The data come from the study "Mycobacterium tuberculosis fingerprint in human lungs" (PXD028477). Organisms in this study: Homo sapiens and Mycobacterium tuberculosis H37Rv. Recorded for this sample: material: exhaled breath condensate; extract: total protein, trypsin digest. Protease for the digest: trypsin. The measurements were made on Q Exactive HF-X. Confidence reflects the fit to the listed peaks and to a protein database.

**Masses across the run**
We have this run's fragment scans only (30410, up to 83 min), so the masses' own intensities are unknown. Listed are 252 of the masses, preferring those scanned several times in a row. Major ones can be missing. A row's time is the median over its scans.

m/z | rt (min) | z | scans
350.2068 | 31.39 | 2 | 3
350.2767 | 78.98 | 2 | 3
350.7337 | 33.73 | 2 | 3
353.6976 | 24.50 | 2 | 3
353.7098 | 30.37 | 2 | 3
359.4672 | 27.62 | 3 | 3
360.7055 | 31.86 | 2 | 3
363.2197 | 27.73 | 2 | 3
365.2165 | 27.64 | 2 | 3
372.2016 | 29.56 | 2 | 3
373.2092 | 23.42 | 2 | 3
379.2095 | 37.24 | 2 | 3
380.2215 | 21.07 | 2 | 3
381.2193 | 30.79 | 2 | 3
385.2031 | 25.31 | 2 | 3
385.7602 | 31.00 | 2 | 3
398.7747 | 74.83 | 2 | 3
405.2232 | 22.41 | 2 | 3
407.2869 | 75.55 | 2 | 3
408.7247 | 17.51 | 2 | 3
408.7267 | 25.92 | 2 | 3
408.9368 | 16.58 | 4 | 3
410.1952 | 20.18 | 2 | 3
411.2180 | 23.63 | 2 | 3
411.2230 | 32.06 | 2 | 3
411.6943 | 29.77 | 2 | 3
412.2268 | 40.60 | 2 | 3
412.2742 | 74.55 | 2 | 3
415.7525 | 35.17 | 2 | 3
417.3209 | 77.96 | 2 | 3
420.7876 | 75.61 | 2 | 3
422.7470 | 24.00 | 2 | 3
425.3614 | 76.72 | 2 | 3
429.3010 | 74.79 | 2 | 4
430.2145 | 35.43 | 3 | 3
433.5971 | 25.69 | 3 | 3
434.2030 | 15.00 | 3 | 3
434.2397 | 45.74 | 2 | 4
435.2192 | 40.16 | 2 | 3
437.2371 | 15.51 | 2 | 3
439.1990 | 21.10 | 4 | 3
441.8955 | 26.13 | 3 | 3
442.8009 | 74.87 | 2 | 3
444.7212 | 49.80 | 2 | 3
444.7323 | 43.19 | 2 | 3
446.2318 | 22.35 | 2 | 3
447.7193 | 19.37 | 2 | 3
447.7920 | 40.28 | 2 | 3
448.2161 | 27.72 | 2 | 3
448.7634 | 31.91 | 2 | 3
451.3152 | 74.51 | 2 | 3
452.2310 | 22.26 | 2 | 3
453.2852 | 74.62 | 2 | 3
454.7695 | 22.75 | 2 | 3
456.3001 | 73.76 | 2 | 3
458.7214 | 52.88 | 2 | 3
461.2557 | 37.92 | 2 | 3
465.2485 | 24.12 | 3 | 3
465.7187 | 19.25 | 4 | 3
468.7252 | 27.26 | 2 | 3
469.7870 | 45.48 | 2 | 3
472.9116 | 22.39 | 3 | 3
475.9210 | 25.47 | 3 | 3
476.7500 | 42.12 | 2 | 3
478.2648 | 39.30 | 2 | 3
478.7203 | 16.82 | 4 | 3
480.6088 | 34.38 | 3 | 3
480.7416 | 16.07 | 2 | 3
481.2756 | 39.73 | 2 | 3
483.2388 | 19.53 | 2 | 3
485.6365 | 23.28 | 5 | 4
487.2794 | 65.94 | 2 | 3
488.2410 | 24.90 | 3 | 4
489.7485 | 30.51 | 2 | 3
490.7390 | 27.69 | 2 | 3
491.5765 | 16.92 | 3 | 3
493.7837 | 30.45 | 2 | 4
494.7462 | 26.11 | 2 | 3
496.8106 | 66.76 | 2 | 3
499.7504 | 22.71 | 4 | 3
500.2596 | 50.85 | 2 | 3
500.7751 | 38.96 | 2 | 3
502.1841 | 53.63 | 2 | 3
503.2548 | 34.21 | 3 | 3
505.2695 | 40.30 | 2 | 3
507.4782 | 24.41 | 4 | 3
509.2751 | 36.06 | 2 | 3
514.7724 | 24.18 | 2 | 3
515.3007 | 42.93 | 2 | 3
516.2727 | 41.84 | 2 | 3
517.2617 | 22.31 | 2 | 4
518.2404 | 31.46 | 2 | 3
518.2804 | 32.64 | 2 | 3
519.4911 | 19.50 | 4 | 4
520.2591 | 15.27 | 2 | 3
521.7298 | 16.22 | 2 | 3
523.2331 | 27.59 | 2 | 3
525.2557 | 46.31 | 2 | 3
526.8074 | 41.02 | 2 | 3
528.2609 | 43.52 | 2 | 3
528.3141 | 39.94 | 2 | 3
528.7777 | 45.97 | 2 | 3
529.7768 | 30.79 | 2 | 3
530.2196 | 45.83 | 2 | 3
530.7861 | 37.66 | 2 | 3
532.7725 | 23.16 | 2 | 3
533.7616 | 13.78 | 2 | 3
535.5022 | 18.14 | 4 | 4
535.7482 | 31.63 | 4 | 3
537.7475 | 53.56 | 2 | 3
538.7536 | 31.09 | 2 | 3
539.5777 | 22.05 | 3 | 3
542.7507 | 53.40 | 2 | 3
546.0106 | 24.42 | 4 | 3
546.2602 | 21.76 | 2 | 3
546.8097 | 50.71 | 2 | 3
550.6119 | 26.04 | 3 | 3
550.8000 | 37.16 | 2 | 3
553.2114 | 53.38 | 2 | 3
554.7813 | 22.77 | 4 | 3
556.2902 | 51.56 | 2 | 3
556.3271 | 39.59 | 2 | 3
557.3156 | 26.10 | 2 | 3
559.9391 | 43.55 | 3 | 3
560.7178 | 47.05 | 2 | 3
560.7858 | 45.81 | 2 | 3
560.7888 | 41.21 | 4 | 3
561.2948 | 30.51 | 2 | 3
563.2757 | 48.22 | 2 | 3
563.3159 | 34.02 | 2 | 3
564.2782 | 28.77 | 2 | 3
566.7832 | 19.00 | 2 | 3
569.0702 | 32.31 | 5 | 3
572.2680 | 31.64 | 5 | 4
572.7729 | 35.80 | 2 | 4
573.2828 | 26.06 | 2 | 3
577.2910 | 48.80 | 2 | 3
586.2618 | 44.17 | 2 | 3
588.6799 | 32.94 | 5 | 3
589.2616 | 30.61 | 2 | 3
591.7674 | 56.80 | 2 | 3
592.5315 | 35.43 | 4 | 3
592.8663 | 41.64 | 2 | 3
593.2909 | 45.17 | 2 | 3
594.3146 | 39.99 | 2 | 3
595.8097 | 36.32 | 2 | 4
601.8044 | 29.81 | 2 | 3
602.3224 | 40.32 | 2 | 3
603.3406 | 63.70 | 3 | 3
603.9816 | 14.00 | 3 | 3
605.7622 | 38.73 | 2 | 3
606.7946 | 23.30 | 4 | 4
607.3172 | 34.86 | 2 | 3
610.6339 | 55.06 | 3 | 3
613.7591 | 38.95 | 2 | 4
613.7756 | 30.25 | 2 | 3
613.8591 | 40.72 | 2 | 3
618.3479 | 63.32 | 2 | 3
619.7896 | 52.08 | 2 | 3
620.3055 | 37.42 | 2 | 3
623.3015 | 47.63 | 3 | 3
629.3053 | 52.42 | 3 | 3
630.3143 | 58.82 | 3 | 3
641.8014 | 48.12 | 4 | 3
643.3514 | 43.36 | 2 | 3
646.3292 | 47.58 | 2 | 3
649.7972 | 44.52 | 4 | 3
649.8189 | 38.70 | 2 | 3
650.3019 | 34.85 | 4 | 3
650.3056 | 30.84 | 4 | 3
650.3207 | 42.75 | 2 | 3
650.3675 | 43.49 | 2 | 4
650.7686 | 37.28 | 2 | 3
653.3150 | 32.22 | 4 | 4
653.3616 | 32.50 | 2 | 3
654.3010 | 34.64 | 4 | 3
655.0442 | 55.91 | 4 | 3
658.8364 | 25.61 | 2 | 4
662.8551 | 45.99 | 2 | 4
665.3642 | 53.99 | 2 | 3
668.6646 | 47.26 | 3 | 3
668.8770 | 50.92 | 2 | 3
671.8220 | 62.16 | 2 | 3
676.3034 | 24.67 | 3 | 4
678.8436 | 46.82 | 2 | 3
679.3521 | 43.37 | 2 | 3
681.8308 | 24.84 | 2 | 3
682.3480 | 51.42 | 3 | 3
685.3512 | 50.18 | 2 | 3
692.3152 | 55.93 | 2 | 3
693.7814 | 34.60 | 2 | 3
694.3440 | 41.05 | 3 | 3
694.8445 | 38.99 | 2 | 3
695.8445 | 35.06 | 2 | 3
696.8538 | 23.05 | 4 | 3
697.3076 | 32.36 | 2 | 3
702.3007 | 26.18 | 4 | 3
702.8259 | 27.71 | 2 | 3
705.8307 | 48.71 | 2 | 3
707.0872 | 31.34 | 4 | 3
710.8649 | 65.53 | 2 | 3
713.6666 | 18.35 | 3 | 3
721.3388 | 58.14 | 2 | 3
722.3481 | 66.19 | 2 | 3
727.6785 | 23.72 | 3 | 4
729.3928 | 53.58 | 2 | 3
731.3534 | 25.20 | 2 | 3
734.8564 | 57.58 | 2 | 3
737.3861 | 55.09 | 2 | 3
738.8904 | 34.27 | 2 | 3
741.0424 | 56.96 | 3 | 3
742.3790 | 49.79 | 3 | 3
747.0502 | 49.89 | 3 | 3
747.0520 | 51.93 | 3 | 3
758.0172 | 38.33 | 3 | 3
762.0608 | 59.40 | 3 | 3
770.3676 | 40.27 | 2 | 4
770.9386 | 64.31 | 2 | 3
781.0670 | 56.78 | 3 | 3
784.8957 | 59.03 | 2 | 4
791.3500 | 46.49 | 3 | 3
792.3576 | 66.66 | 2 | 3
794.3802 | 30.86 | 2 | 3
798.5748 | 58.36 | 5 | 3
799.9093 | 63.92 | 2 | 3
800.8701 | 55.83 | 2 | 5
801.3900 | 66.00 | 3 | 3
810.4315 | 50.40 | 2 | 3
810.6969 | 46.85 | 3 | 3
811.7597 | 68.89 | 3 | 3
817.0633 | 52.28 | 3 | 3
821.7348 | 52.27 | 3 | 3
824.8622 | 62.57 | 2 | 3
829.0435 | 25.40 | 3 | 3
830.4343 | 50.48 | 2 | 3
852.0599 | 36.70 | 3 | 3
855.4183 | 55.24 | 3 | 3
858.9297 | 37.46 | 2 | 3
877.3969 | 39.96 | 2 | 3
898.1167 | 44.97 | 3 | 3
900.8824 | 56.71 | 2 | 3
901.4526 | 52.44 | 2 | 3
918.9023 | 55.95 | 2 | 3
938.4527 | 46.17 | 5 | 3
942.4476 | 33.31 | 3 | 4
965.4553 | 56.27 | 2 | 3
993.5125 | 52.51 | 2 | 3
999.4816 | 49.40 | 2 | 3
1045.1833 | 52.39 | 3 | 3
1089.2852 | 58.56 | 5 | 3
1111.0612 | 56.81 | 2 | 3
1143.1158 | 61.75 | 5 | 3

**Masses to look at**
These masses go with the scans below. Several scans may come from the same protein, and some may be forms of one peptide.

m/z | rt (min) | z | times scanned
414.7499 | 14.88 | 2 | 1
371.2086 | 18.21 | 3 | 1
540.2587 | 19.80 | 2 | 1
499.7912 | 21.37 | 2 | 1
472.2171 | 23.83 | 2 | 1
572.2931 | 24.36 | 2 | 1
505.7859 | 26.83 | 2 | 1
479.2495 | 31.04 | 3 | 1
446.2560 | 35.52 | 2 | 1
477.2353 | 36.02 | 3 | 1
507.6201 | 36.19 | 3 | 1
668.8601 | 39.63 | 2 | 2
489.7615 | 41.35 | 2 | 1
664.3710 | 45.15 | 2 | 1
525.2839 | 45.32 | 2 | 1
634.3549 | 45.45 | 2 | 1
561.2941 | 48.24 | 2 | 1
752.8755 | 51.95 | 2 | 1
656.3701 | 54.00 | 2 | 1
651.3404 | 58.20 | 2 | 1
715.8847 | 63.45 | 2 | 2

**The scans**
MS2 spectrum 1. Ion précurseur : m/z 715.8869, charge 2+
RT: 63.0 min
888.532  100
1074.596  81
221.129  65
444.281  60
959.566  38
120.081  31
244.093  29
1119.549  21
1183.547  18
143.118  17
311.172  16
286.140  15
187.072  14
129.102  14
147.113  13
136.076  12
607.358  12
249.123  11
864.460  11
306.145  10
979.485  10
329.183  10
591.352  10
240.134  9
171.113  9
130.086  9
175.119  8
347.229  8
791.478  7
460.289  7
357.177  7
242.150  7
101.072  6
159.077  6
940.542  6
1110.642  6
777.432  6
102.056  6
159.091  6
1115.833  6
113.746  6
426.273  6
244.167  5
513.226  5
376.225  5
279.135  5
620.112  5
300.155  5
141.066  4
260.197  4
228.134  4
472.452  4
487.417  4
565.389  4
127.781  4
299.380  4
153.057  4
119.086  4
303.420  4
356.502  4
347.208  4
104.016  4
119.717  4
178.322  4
Sequences that fit: {"ADGIDAPALFLTAR": "very strong, 99%"}
From: Possible two component system response transcriptional positive regulator PhoP (phoP, P71814)
Assignments: 175.119: y1, 347.208: y3, 460.289: y4, 607.358: y5, 791.478: y7, 888.532: y8, 959.566: y9, 1074.596: y10, 187.072: b2, 244.093: b3, 357.177: b4, 159.077: a2, 329.183: a4, 143.118: internal GI-CO, 171.113: internal GI, 240.134: internal APA, 286.140: internal DGI, 300.155: internal IDA, 120.081: F immonium
Likely also present: TFGM[+15.9949]DSWFPSLK (2+, m/z 716.33): 147.113: y1, 249.123: b2, 260.197: y2, 306.145: b3, 347.229: y3, 444.281: y4, 591.352: y5, 777.432: y6, 864.460: y7, 979.485: y8, 1183.547: y10

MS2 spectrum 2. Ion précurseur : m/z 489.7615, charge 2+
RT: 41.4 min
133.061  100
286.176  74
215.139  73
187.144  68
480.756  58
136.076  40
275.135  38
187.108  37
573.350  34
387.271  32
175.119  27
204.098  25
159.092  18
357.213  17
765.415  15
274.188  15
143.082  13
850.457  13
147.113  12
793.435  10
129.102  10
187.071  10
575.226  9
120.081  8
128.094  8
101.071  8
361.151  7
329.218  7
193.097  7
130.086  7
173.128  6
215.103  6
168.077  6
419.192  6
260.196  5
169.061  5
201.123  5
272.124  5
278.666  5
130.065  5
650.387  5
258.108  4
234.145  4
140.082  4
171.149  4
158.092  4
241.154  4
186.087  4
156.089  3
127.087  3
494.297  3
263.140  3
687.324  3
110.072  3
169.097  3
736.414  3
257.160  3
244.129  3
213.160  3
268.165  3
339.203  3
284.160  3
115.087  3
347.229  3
Sequences that fit: {"QGGYWLVR": "very strong, 99%"}
From: Methyltransferase (Rv3528c, I6YGE4)
Assignments: 175.119: y1, 274.188: y2, 387.271: y3, 573.350: y4, 736.414: y5, 793.435: y6, 850.457: y7, 186.087: b2, 257.160: y2-NH3, 278.666: y4-NH3++, 168.077: b2-H2O, 169.061: b2-NH3, 575.226: b5-NH3, 687.324: b6-H2O, 101.071: a1, 158.092: a2, 480.756: precursor-H2O++, 136.076: Y immonium, 159.092: W immonium

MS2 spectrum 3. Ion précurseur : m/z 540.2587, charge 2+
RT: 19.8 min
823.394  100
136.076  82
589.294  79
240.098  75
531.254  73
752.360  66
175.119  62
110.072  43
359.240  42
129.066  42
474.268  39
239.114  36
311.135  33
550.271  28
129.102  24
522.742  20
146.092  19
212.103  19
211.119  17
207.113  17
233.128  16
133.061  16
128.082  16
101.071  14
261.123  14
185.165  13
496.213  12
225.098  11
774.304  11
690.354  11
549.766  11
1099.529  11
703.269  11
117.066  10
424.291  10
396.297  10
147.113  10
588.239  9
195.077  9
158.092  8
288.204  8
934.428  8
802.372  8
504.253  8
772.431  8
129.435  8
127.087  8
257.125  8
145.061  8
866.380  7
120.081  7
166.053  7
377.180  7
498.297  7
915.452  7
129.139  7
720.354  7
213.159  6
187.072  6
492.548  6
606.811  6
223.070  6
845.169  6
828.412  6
Sequences that fit: {"QQAYDDAIR": "very strong, 99%"}
From: Cell division protein FtsX (ftsX, P9WG19)
Assignments: 175.119: y1, 288.204: y2, 359.240: y3, 474.268: y4, 589.294: y5, 752.360: y6, 823.394: y7, 257.125: b2, 158.092: y1-NH3, 934.428: y8-NH3, 239.114: b2-H2O, 240.098: b2-NH3, 311.135: b3-NH3, 588.239: b5-H2O, 703.269: b6-H2O, 774.304: b7-H2O, 101.071: a1, 531.254: precursor-H2O++, 187.072: internal DA, 136.076: Y immonium

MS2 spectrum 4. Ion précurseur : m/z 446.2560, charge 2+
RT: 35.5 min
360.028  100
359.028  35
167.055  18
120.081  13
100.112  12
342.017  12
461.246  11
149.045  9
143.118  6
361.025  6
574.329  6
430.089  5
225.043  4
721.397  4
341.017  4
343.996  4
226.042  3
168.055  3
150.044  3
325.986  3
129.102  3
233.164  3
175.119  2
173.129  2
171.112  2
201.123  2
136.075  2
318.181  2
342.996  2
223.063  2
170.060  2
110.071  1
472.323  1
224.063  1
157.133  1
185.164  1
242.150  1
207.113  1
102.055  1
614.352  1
Sequences that fit: {"GLFLGQTR": "weak, 60%"}
From: Probable O-antigen/lipopolysaccharide transport ATP-binding protein ABC transporter RfbE (rfbE, P72047), if the peptide is right
Assignments: 175.119: y1, 461.246: y4, 574.329: y5, 721.397: y6, 171.112: b2, 318.181: b3, 143.118: a2, 120.081: F immonium

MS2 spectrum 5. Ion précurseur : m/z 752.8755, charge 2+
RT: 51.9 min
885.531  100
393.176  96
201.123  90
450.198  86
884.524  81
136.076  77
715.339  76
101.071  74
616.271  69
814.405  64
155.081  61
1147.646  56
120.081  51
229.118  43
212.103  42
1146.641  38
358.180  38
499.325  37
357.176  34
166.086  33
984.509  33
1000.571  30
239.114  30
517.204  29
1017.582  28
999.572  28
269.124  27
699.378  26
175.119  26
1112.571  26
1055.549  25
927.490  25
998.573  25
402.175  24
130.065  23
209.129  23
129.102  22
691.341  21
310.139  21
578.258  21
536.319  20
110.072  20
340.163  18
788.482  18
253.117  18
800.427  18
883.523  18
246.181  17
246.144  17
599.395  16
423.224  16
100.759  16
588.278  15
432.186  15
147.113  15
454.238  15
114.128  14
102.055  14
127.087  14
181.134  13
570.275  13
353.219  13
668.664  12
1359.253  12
Sequences that fit: {"THYDVVVLGAGPGGY": "very strong, 99%"}
From: Dihydrolipoyl dehydrogenase (lpdC, P9WHH9)
Assignments: 393.176: y4, 450.198: y5, 578.258: y7, 691.341: y8, 239.114: b2, 402.175: b3, 517.204: b4, 616.271: b5, 715.339: b6, 814.405: b7, 927.490: b8, 984.509: b9, 1055.549: b10, 1112.571: b11, 588.278: a5, 212.103: internal GPG, 269.124: internal GPGG, 110.072: H immonium, 136.076: Y immonium

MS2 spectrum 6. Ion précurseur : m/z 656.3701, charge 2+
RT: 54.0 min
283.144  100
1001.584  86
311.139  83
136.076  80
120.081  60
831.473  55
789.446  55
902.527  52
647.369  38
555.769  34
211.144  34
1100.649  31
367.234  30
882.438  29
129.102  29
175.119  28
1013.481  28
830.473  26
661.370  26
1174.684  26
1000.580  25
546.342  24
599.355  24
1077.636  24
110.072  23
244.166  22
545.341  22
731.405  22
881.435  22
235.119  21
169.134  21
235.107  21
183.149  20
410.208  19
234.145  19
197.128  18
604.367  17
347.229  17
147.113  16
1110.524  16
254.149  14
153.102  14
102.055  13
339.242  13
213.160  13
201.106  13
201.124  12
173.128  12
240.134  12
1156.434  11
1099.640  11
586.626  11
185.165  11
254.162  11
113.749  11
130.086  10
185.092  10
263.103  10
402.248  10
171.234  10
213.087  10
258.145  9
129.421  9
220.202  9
Sequences that fit: {"YFVINAGTVLSK": "very strong, 99%"}
From: Possible two component system response transcriptional positive regulator PhoP (phoP, P71814)
Assignments: 147.113: y1, 234.145: y2, 347.229: y3, 604.367: y6, 789.446: y8, 902.527: y9, 311.139: b2, 410.208: b3, 129.102: y1-H2O, 130.086: y1-NH3, 283.144: a2, 647.369: precursor-H2O++, 173.128: internal TV-CO, 185.165: internal VI-CO, 201.124: internal TV, 213.160: internal VI, 240.134: internal GTV-H2O, 258.145: internal GTV, 120.081: F immonium, 136.076: Y immonium

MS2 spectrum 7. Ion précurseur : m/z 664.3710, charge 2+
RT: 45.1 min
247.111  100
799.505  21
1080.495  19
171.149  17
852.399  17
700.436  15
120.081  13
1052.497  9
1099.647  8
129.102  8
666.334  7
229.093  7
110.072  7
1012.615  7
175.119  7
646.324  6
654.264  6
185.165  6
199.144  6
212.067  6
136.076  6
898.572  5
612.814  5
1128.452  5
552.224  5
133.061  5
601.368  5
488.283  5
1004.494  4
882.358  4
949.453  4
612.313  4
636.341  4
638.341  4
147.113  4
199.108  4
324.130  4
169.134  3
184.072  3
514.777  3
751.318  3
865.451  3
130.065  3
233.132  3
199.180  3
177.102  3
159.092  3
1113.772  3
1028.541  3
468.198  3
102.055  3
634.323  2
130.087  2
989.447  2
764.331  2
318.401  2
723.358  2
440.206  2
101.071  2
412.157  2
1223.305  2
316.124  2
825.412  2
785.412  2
Sequences that fit: {"NNSNVVVIEALR": "very strong, 99%"}
From: Probable O-antigen/lipopolysaccharide transport ATP-binding protein ABC transporter RfbE (rfbE, P72047)
Assignments: 175.119: y1, 488.283: y4, 601.368: y5, 700.436: y6, 799.505: y7, 898.572: y8, 1012.615: y9, 1099.647: y10, 229.093: b2, 316.124: b3, 212.067: b2-NH3, 412.157: b4-H2O, 102.055: E immonium

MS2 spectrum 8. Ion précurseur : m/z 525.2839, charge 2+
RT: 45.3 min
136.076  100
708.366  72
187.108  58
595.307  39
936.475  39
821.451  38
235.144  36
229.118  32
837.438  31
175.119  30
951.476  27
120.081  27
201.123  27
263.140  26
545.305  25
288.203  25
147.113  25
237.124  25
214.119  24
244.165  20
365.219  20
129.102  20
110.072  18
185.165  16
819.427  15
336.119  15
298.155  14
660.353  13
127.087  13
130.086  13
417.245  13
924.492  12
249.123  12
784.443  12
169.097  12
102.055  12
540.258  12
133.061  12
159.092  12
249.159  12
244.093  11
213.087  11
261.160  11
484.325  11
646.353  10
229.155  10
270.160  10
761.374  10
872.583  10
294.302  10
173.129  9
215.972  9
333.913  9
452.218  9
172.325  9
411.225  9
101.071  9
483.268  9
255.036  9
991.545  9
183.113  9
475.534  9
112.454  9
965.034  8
Sequences that fit: {"LDIYQELR": "very strong, 99%"}
From: Putative cytochrome P450 139 (cyp139, P9WPM1)
Assignments: 175.119: y1, 288.203: y2, 417.245: y3, 545.305: y4, 708.366: y5, 821.451: y6, 411.225: y6++, 936.475: y7, 229.118: b2, 201.123: a2, 101.071: Q immonium, 102.055: E immonium, 136.076: Y immonium

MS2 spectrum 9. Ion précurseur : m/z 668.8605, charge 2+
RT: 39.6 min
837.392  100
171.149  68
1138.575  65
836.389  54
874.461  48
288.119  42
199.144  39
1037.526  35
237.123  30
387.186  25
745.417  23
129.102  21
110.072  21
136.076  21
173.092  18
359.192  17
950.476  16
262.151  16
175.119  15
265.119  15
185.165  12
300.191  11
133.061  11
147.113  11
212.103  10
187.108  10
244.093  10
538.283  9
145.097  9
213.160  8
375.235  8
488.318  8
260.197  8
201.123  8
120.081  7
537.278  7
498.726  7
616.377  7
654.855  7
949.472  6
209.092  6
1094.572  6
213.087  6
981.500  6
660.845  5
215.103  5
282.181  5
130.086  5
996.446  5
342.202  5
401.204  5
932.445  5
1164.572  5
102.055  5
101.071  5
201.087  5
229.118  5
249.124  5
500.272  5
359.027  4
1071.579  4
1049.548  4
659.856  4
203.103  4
Sequences that fit: {"VVTYEEQILSR": "very strong, 99%"}
From: Dihydrolipoyl dehydrogenase (lpdC, P9WHH9)
Assignments: 175.119: y1, 262.151: y2, 375.235: y3, 488.318: y4, 616.377: y5, 745.417: y6, 874.461: y7, 1037.526: y8, 1138.575: y9, 199.144: b2, 300.191: b3, 282.181: b3-H2O, 171.149: a2, 659.856: precursor-H2O++, 101.071: Q immonium, 102.055: E immonium, 136.076: Y immonium

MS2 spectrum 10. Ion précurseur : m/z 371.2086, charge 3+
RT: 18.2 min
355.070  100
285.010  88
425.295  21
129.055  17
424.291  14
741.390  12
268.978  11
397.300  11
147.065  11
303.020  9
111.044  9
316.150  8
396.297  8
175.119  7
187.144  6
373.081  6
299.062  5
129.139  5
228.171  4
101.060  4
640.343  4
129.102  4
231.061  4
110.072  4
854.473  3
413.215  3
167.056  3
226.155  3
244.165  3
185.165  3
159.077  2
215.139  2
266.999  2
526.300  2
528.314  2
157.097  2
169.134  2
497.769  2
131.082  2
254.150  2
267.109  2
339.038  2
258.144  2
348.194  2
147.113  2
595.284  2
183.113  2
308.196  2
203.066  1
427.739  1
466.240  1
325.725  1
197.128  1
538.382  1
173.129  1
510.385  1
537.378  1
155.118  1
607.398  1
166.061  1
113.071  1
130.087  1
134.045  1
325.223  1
Sequences that fit: {"VGTLTNLHEK": "strong, 90%"}
From: Conserved protein (Rv1978, O53979)
Assignments: 147.113: y1, 413.215: y3, 526.300: y4, 640.343: y5, 741.390: y6, 854.473: y7, 427.739: y7++, 157.097: b2, 258.144: b3, 130.087: y1-NH3, 497.769: y9-H2O++, 129.102: a2, 110.072: H immonium

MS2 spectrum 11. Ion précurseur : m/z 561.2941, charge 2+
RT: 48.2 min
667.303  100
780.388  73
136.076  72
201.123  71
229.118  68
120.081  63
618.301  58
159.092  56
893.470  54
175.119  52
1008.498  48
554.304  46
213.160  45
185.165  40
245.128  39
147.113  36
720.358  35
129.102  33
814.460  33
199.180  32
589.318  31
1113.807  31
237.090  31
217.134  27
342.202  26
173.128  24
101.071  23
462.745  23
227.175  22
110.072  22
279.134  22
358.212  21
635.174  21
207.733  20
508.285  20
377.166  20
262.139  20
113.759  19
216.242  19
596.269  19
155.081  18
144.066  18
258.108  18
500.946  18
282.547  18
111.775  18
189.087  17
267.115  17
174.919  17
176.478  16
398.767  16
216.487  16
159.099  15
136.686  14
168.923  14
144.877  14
Sequences that fit: {"IDILAEYER": "very strong, 99%"}
From: Ribose-5-phosphate isomerase B (rpiB, P9WKD7)
Assignments: 175.119: y1, 596.269: y4, 667.303: y5, 780.388: y6, 893.470: y7, 1008.498: y8, 229.118: b2, 342.202: b3, 201.123: a2, 136.076: Y immonium

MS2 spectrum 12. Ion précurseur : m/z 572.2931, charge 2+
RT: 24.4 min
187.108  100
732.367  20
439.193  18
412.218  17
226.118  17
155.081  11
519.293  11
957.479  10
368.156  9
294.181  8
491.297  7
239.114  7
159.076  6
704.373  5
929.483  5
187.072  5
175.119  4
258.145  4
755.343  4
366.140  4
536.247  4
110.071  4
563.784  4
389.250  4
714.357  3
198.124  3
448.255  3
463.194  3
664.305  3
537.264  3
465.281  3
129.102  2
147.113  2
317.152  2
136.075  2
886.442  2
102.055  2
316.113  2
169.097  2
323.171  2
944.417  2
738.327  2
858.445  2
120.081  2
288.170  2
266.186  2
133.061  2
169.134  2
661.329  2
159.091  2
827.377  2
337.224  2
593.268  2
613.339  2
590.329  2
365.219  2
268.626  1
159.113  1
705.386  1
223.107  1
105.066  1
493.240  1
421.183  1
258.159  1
Sequences that fit: {"THEAPPVPGAPA": "very strong, 99%"}
From: Ribose-5-phosphate isomerase B (rpiB, P9WKD7)
Assignments: 187.108: y2, 258.145: y3, 412.218: y5, 705.386: y8, 239.114: b2, 368.156: b3, 439.193: b4, 536.247: b5, 317.152: b6++, 732.367: b7, 886.442: b9, 957.479: b10, 169.097: y2-H2O, 421.183: b4-H2O, 714.357: b7-H2O, 704.373: a7, 858.445: a9, 929.483: a10, 563.784: precursor-NH3++, 155.081: internal PG, 226.118: internal PGA, 294.181: internal PPV, 323.171: internal PGAP, 365.219: internal APPV, 448.255: internal PPVPG, 519.293: internal PPVPGA, 102.055: E immonium, 110.071: H immonium

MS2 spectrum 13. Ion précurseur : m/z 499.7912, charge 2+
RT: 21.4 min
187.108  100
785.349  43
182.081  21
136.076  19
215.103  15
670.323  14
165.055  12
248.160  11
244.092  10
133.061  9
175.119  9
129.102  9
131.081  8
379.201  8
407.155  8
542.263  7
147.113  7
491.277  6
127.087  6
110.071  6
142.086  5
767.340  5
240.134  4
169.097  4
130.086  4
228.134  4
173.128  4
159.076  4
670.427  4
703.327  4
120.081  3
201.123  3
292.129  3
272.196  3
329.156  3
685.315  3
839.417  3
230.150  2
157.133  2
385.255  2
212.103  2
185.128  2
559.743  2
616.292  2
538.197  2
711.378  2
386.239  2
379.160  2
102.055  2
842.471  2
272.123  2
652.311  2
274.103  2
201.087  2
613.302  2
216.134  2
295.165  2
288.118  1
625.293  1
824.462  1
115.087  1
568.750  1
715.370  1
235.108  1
Sequences that fit: {"RGDLPTALR": "strong, 90%"}
From: Possible lipoprotein peptidase LpqM (lpqM, P96265)
Assignments: 175.119: y1, 670.427: y6, 842.471: y8, 329.156: b3, 711.378: b7, 824.462: b8, 491.277: precursor-NH3++
Likely also present: DVDGAYMTK (2+, m/z 500.23): 147.113: y1, 215.103: b2, 248.160: y2, 379.201: y3, 542.263: y4, 613.302: y5, 670.323: y6, 785.349: y7

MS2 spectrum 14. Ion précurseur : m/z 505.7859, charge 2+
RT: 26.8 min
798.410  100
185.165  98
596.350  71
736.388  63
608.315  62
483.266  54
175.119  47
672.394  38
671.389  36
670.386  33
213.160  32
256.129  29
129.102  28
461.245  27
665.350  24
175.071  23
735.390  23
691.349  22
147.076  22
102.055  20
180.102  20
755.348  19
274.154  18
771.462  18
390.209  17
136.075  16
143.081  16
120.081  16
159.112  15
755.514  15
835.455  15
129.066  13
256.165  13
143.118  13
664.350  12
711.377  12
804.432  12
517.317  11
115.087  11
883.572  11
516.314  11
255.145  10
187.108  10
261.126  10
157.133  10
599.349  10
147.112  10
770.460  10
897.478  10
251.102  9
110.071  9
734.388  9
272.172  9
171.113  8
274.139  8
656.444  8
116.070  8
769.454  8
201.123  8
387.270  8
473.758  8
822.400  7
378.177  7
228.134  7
Sequences that fit: {"LVSDIPNPR": "very strong, 99%"}
From: Conserved protein (Rv1978, O53979)
Assignments: 175.119: y1, 272.172: y2, 483.266: y4, 596.350: y5, 711.377: y6, 798.410: y7, 897.478: y8, 213.160: b2, 255.145: y2-NH3, 185.165: a2
Likely also present: SSVAM[+15.9949]ELVR (2+, m/z 504.26): 175.071: b2, 274.139: b3, 387.270: y3, 516.314: y4, 734.388: y6

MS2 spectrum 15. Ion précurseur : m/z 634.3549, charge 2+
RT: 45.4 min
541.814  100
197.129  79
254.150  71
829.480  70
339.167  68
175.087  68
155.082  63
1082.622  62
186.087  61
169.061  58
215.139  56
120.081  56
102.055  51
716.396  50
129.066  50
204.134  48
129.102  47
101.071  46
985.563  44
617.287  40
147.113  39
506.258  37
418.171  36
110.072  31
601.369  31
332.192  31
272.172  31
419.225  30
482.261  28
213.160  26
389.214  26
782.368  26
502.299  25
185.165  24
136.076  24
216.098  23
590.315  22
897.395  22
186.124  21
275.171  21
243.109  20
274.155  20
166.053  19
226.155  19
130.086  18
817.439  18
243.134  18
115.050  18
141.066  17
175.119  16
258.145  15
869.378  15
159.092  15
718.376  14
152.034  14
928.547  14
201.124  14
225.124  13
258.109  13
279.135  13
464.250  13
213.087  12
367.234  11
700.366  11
Sequences that fit: {"GQPGVLDVLNQK": "very strong, 99%"}
From: Cell division protein FtsX (ftsX, P9WG19)
Assignments: 147.113: y1, 275.171: y2, 389.214: y3, 502.299: y4, 601.369: y5, 716.396: y6, 829.480: y7, 928.547: y8, 985.563: y9, 1082.622: y10, 541.814: y10++, 186.087: b2, 129.102: y1-H2O, 130.086: y1-NH3, 258.145: y2-NH3, 169.061: b2-NH3, 254.150: internal PGV, 367.234: internal PGVL, 482.261: internal PGVLD, 101.071: Q immonium

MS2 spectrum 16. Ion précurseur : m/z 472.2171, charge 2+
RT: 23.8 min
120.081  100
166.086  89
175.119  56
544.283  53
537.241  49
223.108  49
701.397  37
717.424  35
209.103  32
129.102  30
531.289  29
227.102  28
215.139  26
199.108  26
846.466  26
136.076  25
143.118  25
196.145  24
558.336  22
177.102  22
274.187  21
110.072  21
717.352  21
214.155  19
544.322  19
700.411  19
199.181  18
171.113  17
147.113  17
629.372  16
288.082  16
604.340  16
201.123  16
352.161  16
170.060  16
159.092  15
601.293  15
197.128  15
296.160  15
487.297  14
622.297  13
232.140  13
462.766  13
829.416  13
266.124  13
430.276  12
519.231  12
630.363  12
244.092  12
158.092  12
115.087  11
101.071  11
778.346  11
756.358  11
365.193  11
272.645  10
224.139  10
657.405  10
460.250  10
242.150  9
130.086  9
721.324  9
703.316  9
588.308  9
Sequences that fit: {"AHGVGDPSGF": "very strong, 99%"}
From: Dihydrolipoyl dehydrogenase (lpdC, P9WHH9)
Assignments: 166.086: y1, 223.108: y2, 209.103: b2, 266.124: b3, 365.193: b4, 537.241: b6, 721.324: b8, 778.346: b9, 519.231: b6-H2O, 703.316: b8-H2O, 352.161: b8-H2O++, 110.072: H immonium, 120.081: F immonium

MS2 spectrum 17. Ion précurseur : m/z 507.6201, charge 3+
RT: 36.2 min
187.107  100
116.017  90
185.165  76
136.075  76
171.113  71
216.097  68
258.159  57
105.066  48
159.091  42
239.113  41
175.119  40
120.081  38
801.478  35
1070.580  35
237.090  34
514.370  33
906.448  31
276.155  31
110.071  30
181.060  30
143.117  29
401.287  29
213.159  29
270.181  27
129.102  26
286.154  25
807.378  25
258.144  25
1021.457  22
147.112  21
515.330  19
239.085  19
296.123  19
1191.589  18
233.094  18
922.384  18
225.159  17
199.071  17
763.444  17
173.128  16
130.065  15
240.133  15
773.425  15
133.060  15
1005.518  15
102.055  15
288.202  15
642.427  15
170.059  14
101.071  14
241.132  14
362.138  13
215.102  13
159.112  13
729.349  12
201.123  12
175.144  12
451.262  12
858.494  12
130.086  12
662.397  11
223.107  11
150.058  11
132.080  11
Sequences that fit: {"LVTHPDSEQLLLR": "very strong, 99%"}
From: Probable conserved integral membrane transport protein (kefB, L7N665)
Assignments: 175.119: y1, 288.202: y2, 401.287: y3, 514.370: y4, 642.427: y5, 858.494: y7, 1070.580: y9, 213.159: b2, 451.262: b4, 185.165: a2, 101.071: Q immonium, 102.055: E immonium, 110.071: H immonium

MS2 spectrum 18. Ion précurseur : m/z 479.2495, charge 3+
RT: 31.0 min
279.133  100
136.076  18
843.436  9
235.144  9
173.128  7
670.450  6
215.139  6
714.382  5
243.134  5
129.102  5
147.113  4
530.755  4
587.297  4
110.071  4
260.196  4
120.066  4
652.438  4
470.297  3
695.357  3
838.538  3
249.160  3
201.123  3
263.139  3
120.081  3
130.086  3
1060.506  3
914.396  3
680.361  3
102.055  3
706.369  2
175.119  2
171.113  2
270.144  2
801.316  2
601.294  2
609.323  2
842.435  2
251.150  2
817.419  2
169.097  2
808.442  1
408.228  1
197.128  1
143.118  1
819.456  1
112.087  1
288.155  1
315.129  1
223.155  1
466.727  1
Sequences that fit: {"VYLGADHAGYELK": "strong, 90%"}
From: Ribose-5-phosphate isomerase B (rpiB, P9WKD7)
Assignments: 147.113: y1, 260.196: y2, 609.323: y5, 680.361: y6, 817.419: y7, 466.727: y8++, 1060.506: y10, 530.755: y10++, 587.297: y11++, 263.139: b2, 129.102: y1-H2O, 130.086: y1-NH3, 601.294: b6-H2O, 235.144: a2, 102.055: E immonium, 110.071: H immonium, 136.076: Y immonium

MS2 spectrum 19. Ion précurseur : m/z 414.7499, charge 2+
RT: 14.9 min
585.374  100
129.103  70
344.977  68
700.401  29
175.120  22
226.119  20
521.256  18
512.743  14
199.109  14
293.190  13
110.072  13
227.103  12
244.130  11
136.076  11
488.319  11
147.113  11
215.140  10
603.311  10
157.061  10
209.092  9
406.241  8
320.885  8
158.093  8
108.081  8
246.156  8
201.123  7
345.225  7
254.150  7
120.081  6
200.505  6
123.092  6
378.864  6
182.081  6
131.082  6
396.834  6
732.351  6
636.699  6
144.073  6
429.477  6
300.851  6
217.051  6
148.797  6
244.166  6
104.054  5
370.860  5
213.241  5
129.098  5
Sequences that fit: {"KDPTIVR": "strong, 95%"}
From: Possible lipoprotein peptidase LpqM (lpqM, P96265)
Assignments: 175.120: y1, 488.319: y4, 585.374: y5, 293.190: y5++, 700.401: y6, 244.130: b2, 158.093: y1-NH3, 226.119: b2-H2O, 227.103: b2-NH3, 406.241: precursor-NH3++

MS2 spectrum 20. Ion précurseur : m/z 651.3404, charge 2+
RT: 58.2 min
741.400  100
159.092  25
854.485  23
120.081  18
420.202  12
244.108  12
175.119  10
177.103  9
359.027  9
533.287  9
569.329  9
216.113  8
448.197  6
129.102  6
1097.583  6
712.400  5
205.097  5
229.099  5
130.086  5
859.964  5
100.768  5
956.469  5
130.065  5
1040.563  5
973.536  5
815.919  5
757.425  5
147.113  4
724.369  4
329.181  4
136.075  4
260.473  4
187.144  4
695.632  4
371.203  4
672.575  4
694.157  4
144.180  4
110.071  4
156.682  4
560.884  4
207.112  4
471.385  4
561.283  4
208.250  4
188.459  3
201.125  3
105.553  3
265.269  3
Sequences that fit: {"GFGWLPNIQNR": "very strong, 99%"}
From: Methyltransferase (Rv3528c, I6YGE4)
Assignments: 175.119: y1, 741.400: y6, 371.203: y6++, 854.485: y7, 1040.563: y8, 1097.583: y9, 205.097: b2, 448.197: b4, 561.283: b5, 724.369: y6-NH3, 244.108: b3-H2O, 177.103: a2, 420.202: a4, 533.287: a5, 120.081: F immonium, 159.092: W immonium

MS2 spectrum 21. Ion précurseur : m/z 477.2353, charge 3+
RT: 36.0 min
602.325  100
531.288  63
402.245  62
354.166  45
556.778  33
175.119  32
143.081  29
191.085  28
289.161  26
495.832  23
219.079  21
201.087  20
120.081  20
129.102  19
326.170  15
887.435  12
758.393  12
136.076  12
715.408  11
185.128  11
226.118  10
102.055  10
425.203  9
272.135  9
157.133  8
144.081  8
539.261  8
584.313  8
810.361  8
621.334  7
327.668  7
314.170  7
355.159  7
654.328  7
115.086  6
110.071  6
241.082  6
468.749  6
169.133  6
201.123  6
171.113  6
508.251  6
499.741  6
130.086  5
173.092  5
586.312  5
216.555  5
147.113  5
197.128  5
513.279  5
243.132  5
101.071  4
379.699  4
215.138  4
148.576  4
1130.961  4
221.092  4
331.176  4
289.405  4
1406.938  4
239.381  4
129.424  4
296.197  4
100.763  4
Sequences that fit: {"SMVPQEHLDFAR": "very strong, 99%"}
From: Uncharacterized protein (Rv1894c, O07738)
Assignments: 175.119: y1, 508.251: y4, 621.334: y5, 758.393: y6, 379.699: y6++, 887.435: y7, 556.778: y9++, 219.079: b2, 499.741: y8-NH3++, 191.085: a2, 355.159: internal PQE, 101.071: Q immonium, 102.055: E immonium, 110.071: H immonium, 120.081: F immonium

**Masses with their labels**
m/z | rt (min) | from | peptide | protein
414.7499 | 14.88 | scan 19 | KDPTIVR | lpqM
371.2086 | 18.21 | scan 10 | VGTLTNLHEK | Conserved protein (O53979)
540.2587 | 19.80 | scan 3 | QQAYDDAIR | ftsX
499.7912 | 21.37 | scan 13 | RGDLPTALR | lpqM
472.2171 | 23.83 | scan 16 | AHGVGDPSGF | lpdC
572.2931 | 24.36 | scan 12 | THEAPPVPGAPA | rpiB
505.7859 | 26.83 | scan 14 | LVSDIPNPR | Conserved protein (O53979)
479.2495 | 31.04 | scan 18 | VYLGADHAGYELK | rpiB
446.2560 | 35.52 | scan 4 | GLFLGQTR (uncertain) | rfbE, if the peptide is right
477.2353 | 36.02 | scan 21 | SMVPQEHLDFAR | Uncharacterized protein (O07738)
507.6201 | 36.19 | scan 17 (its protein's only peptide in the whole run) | LVTHPDSEQLLLR | kefB (rests on one peptide)
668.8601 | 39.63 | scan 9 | VVTYEEQILSR | lpdC
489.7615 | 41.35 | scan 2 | QGGYWLVR | Methyltransferase (I6YGE4)
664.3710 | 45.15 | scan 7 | NNSNVVVIEALR | rfbE
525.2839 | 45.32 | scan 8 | LDIYQELR | cyp139
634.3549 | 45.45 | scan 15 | GQPGVLDVLNQK | ftsX
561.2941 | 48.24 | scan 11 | IDILAEYER | rpiB
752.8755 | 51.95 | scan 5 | THYDVVVLGAGPGGY | lpdC
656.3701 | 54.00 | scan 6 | YFVINAGTVLSK | phoP
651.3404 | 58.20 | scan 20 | GFGWLPNIQNR | Methyltransferase (I6YGE4)
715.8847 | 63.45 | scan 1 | ADGIDAPALFLTAR | phoP

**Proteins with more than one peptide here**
- Scans 1 and 6: 2 peptides of Possible two component system response transcriptional positive regulator PhoP (phoP, P71814). These scans cover residues 88-101 and 184-195 of its 247 residues.
- Scans 2 and 20: 2 peptides of Methyltransferase (Rv3528c, I6YGE4). These scans cover residues 8-15 and 220-230 of its 237 residues.
- Scans 3 and 15: 2 peptides of Cell division protein FtsX (ftsX, P9WG19). These scans cover residues 100-108 and 145-156 of its 297 residues.
- Scans 5, 9 and 16: 3 peptides of Dihydrolipoyl dehydrogenase (lpdC, P9WHH9). These scans cover residues 2-16, 158-168 and 385-394 of its 464 residues.
- Scans 10 and 14: 2 peptides of Conserved protein (Rv1978, O53979). These scans cover residues 56-65 and 73-81 of its 282 residues.
- Scans 11, 12 and 18: 3 peptides of Ribose-5-phosphate isomerase B (rpiB, P9WKD7). These scans cover residues 6-18 and 142-162 of its 162 residues.
- Scans 13 and 19: 2 peptides of Possible lipoprotein peptidase LpqM (lpqM, P96265). These scans cover residues 196-202 and 291-299 of its 498 residues.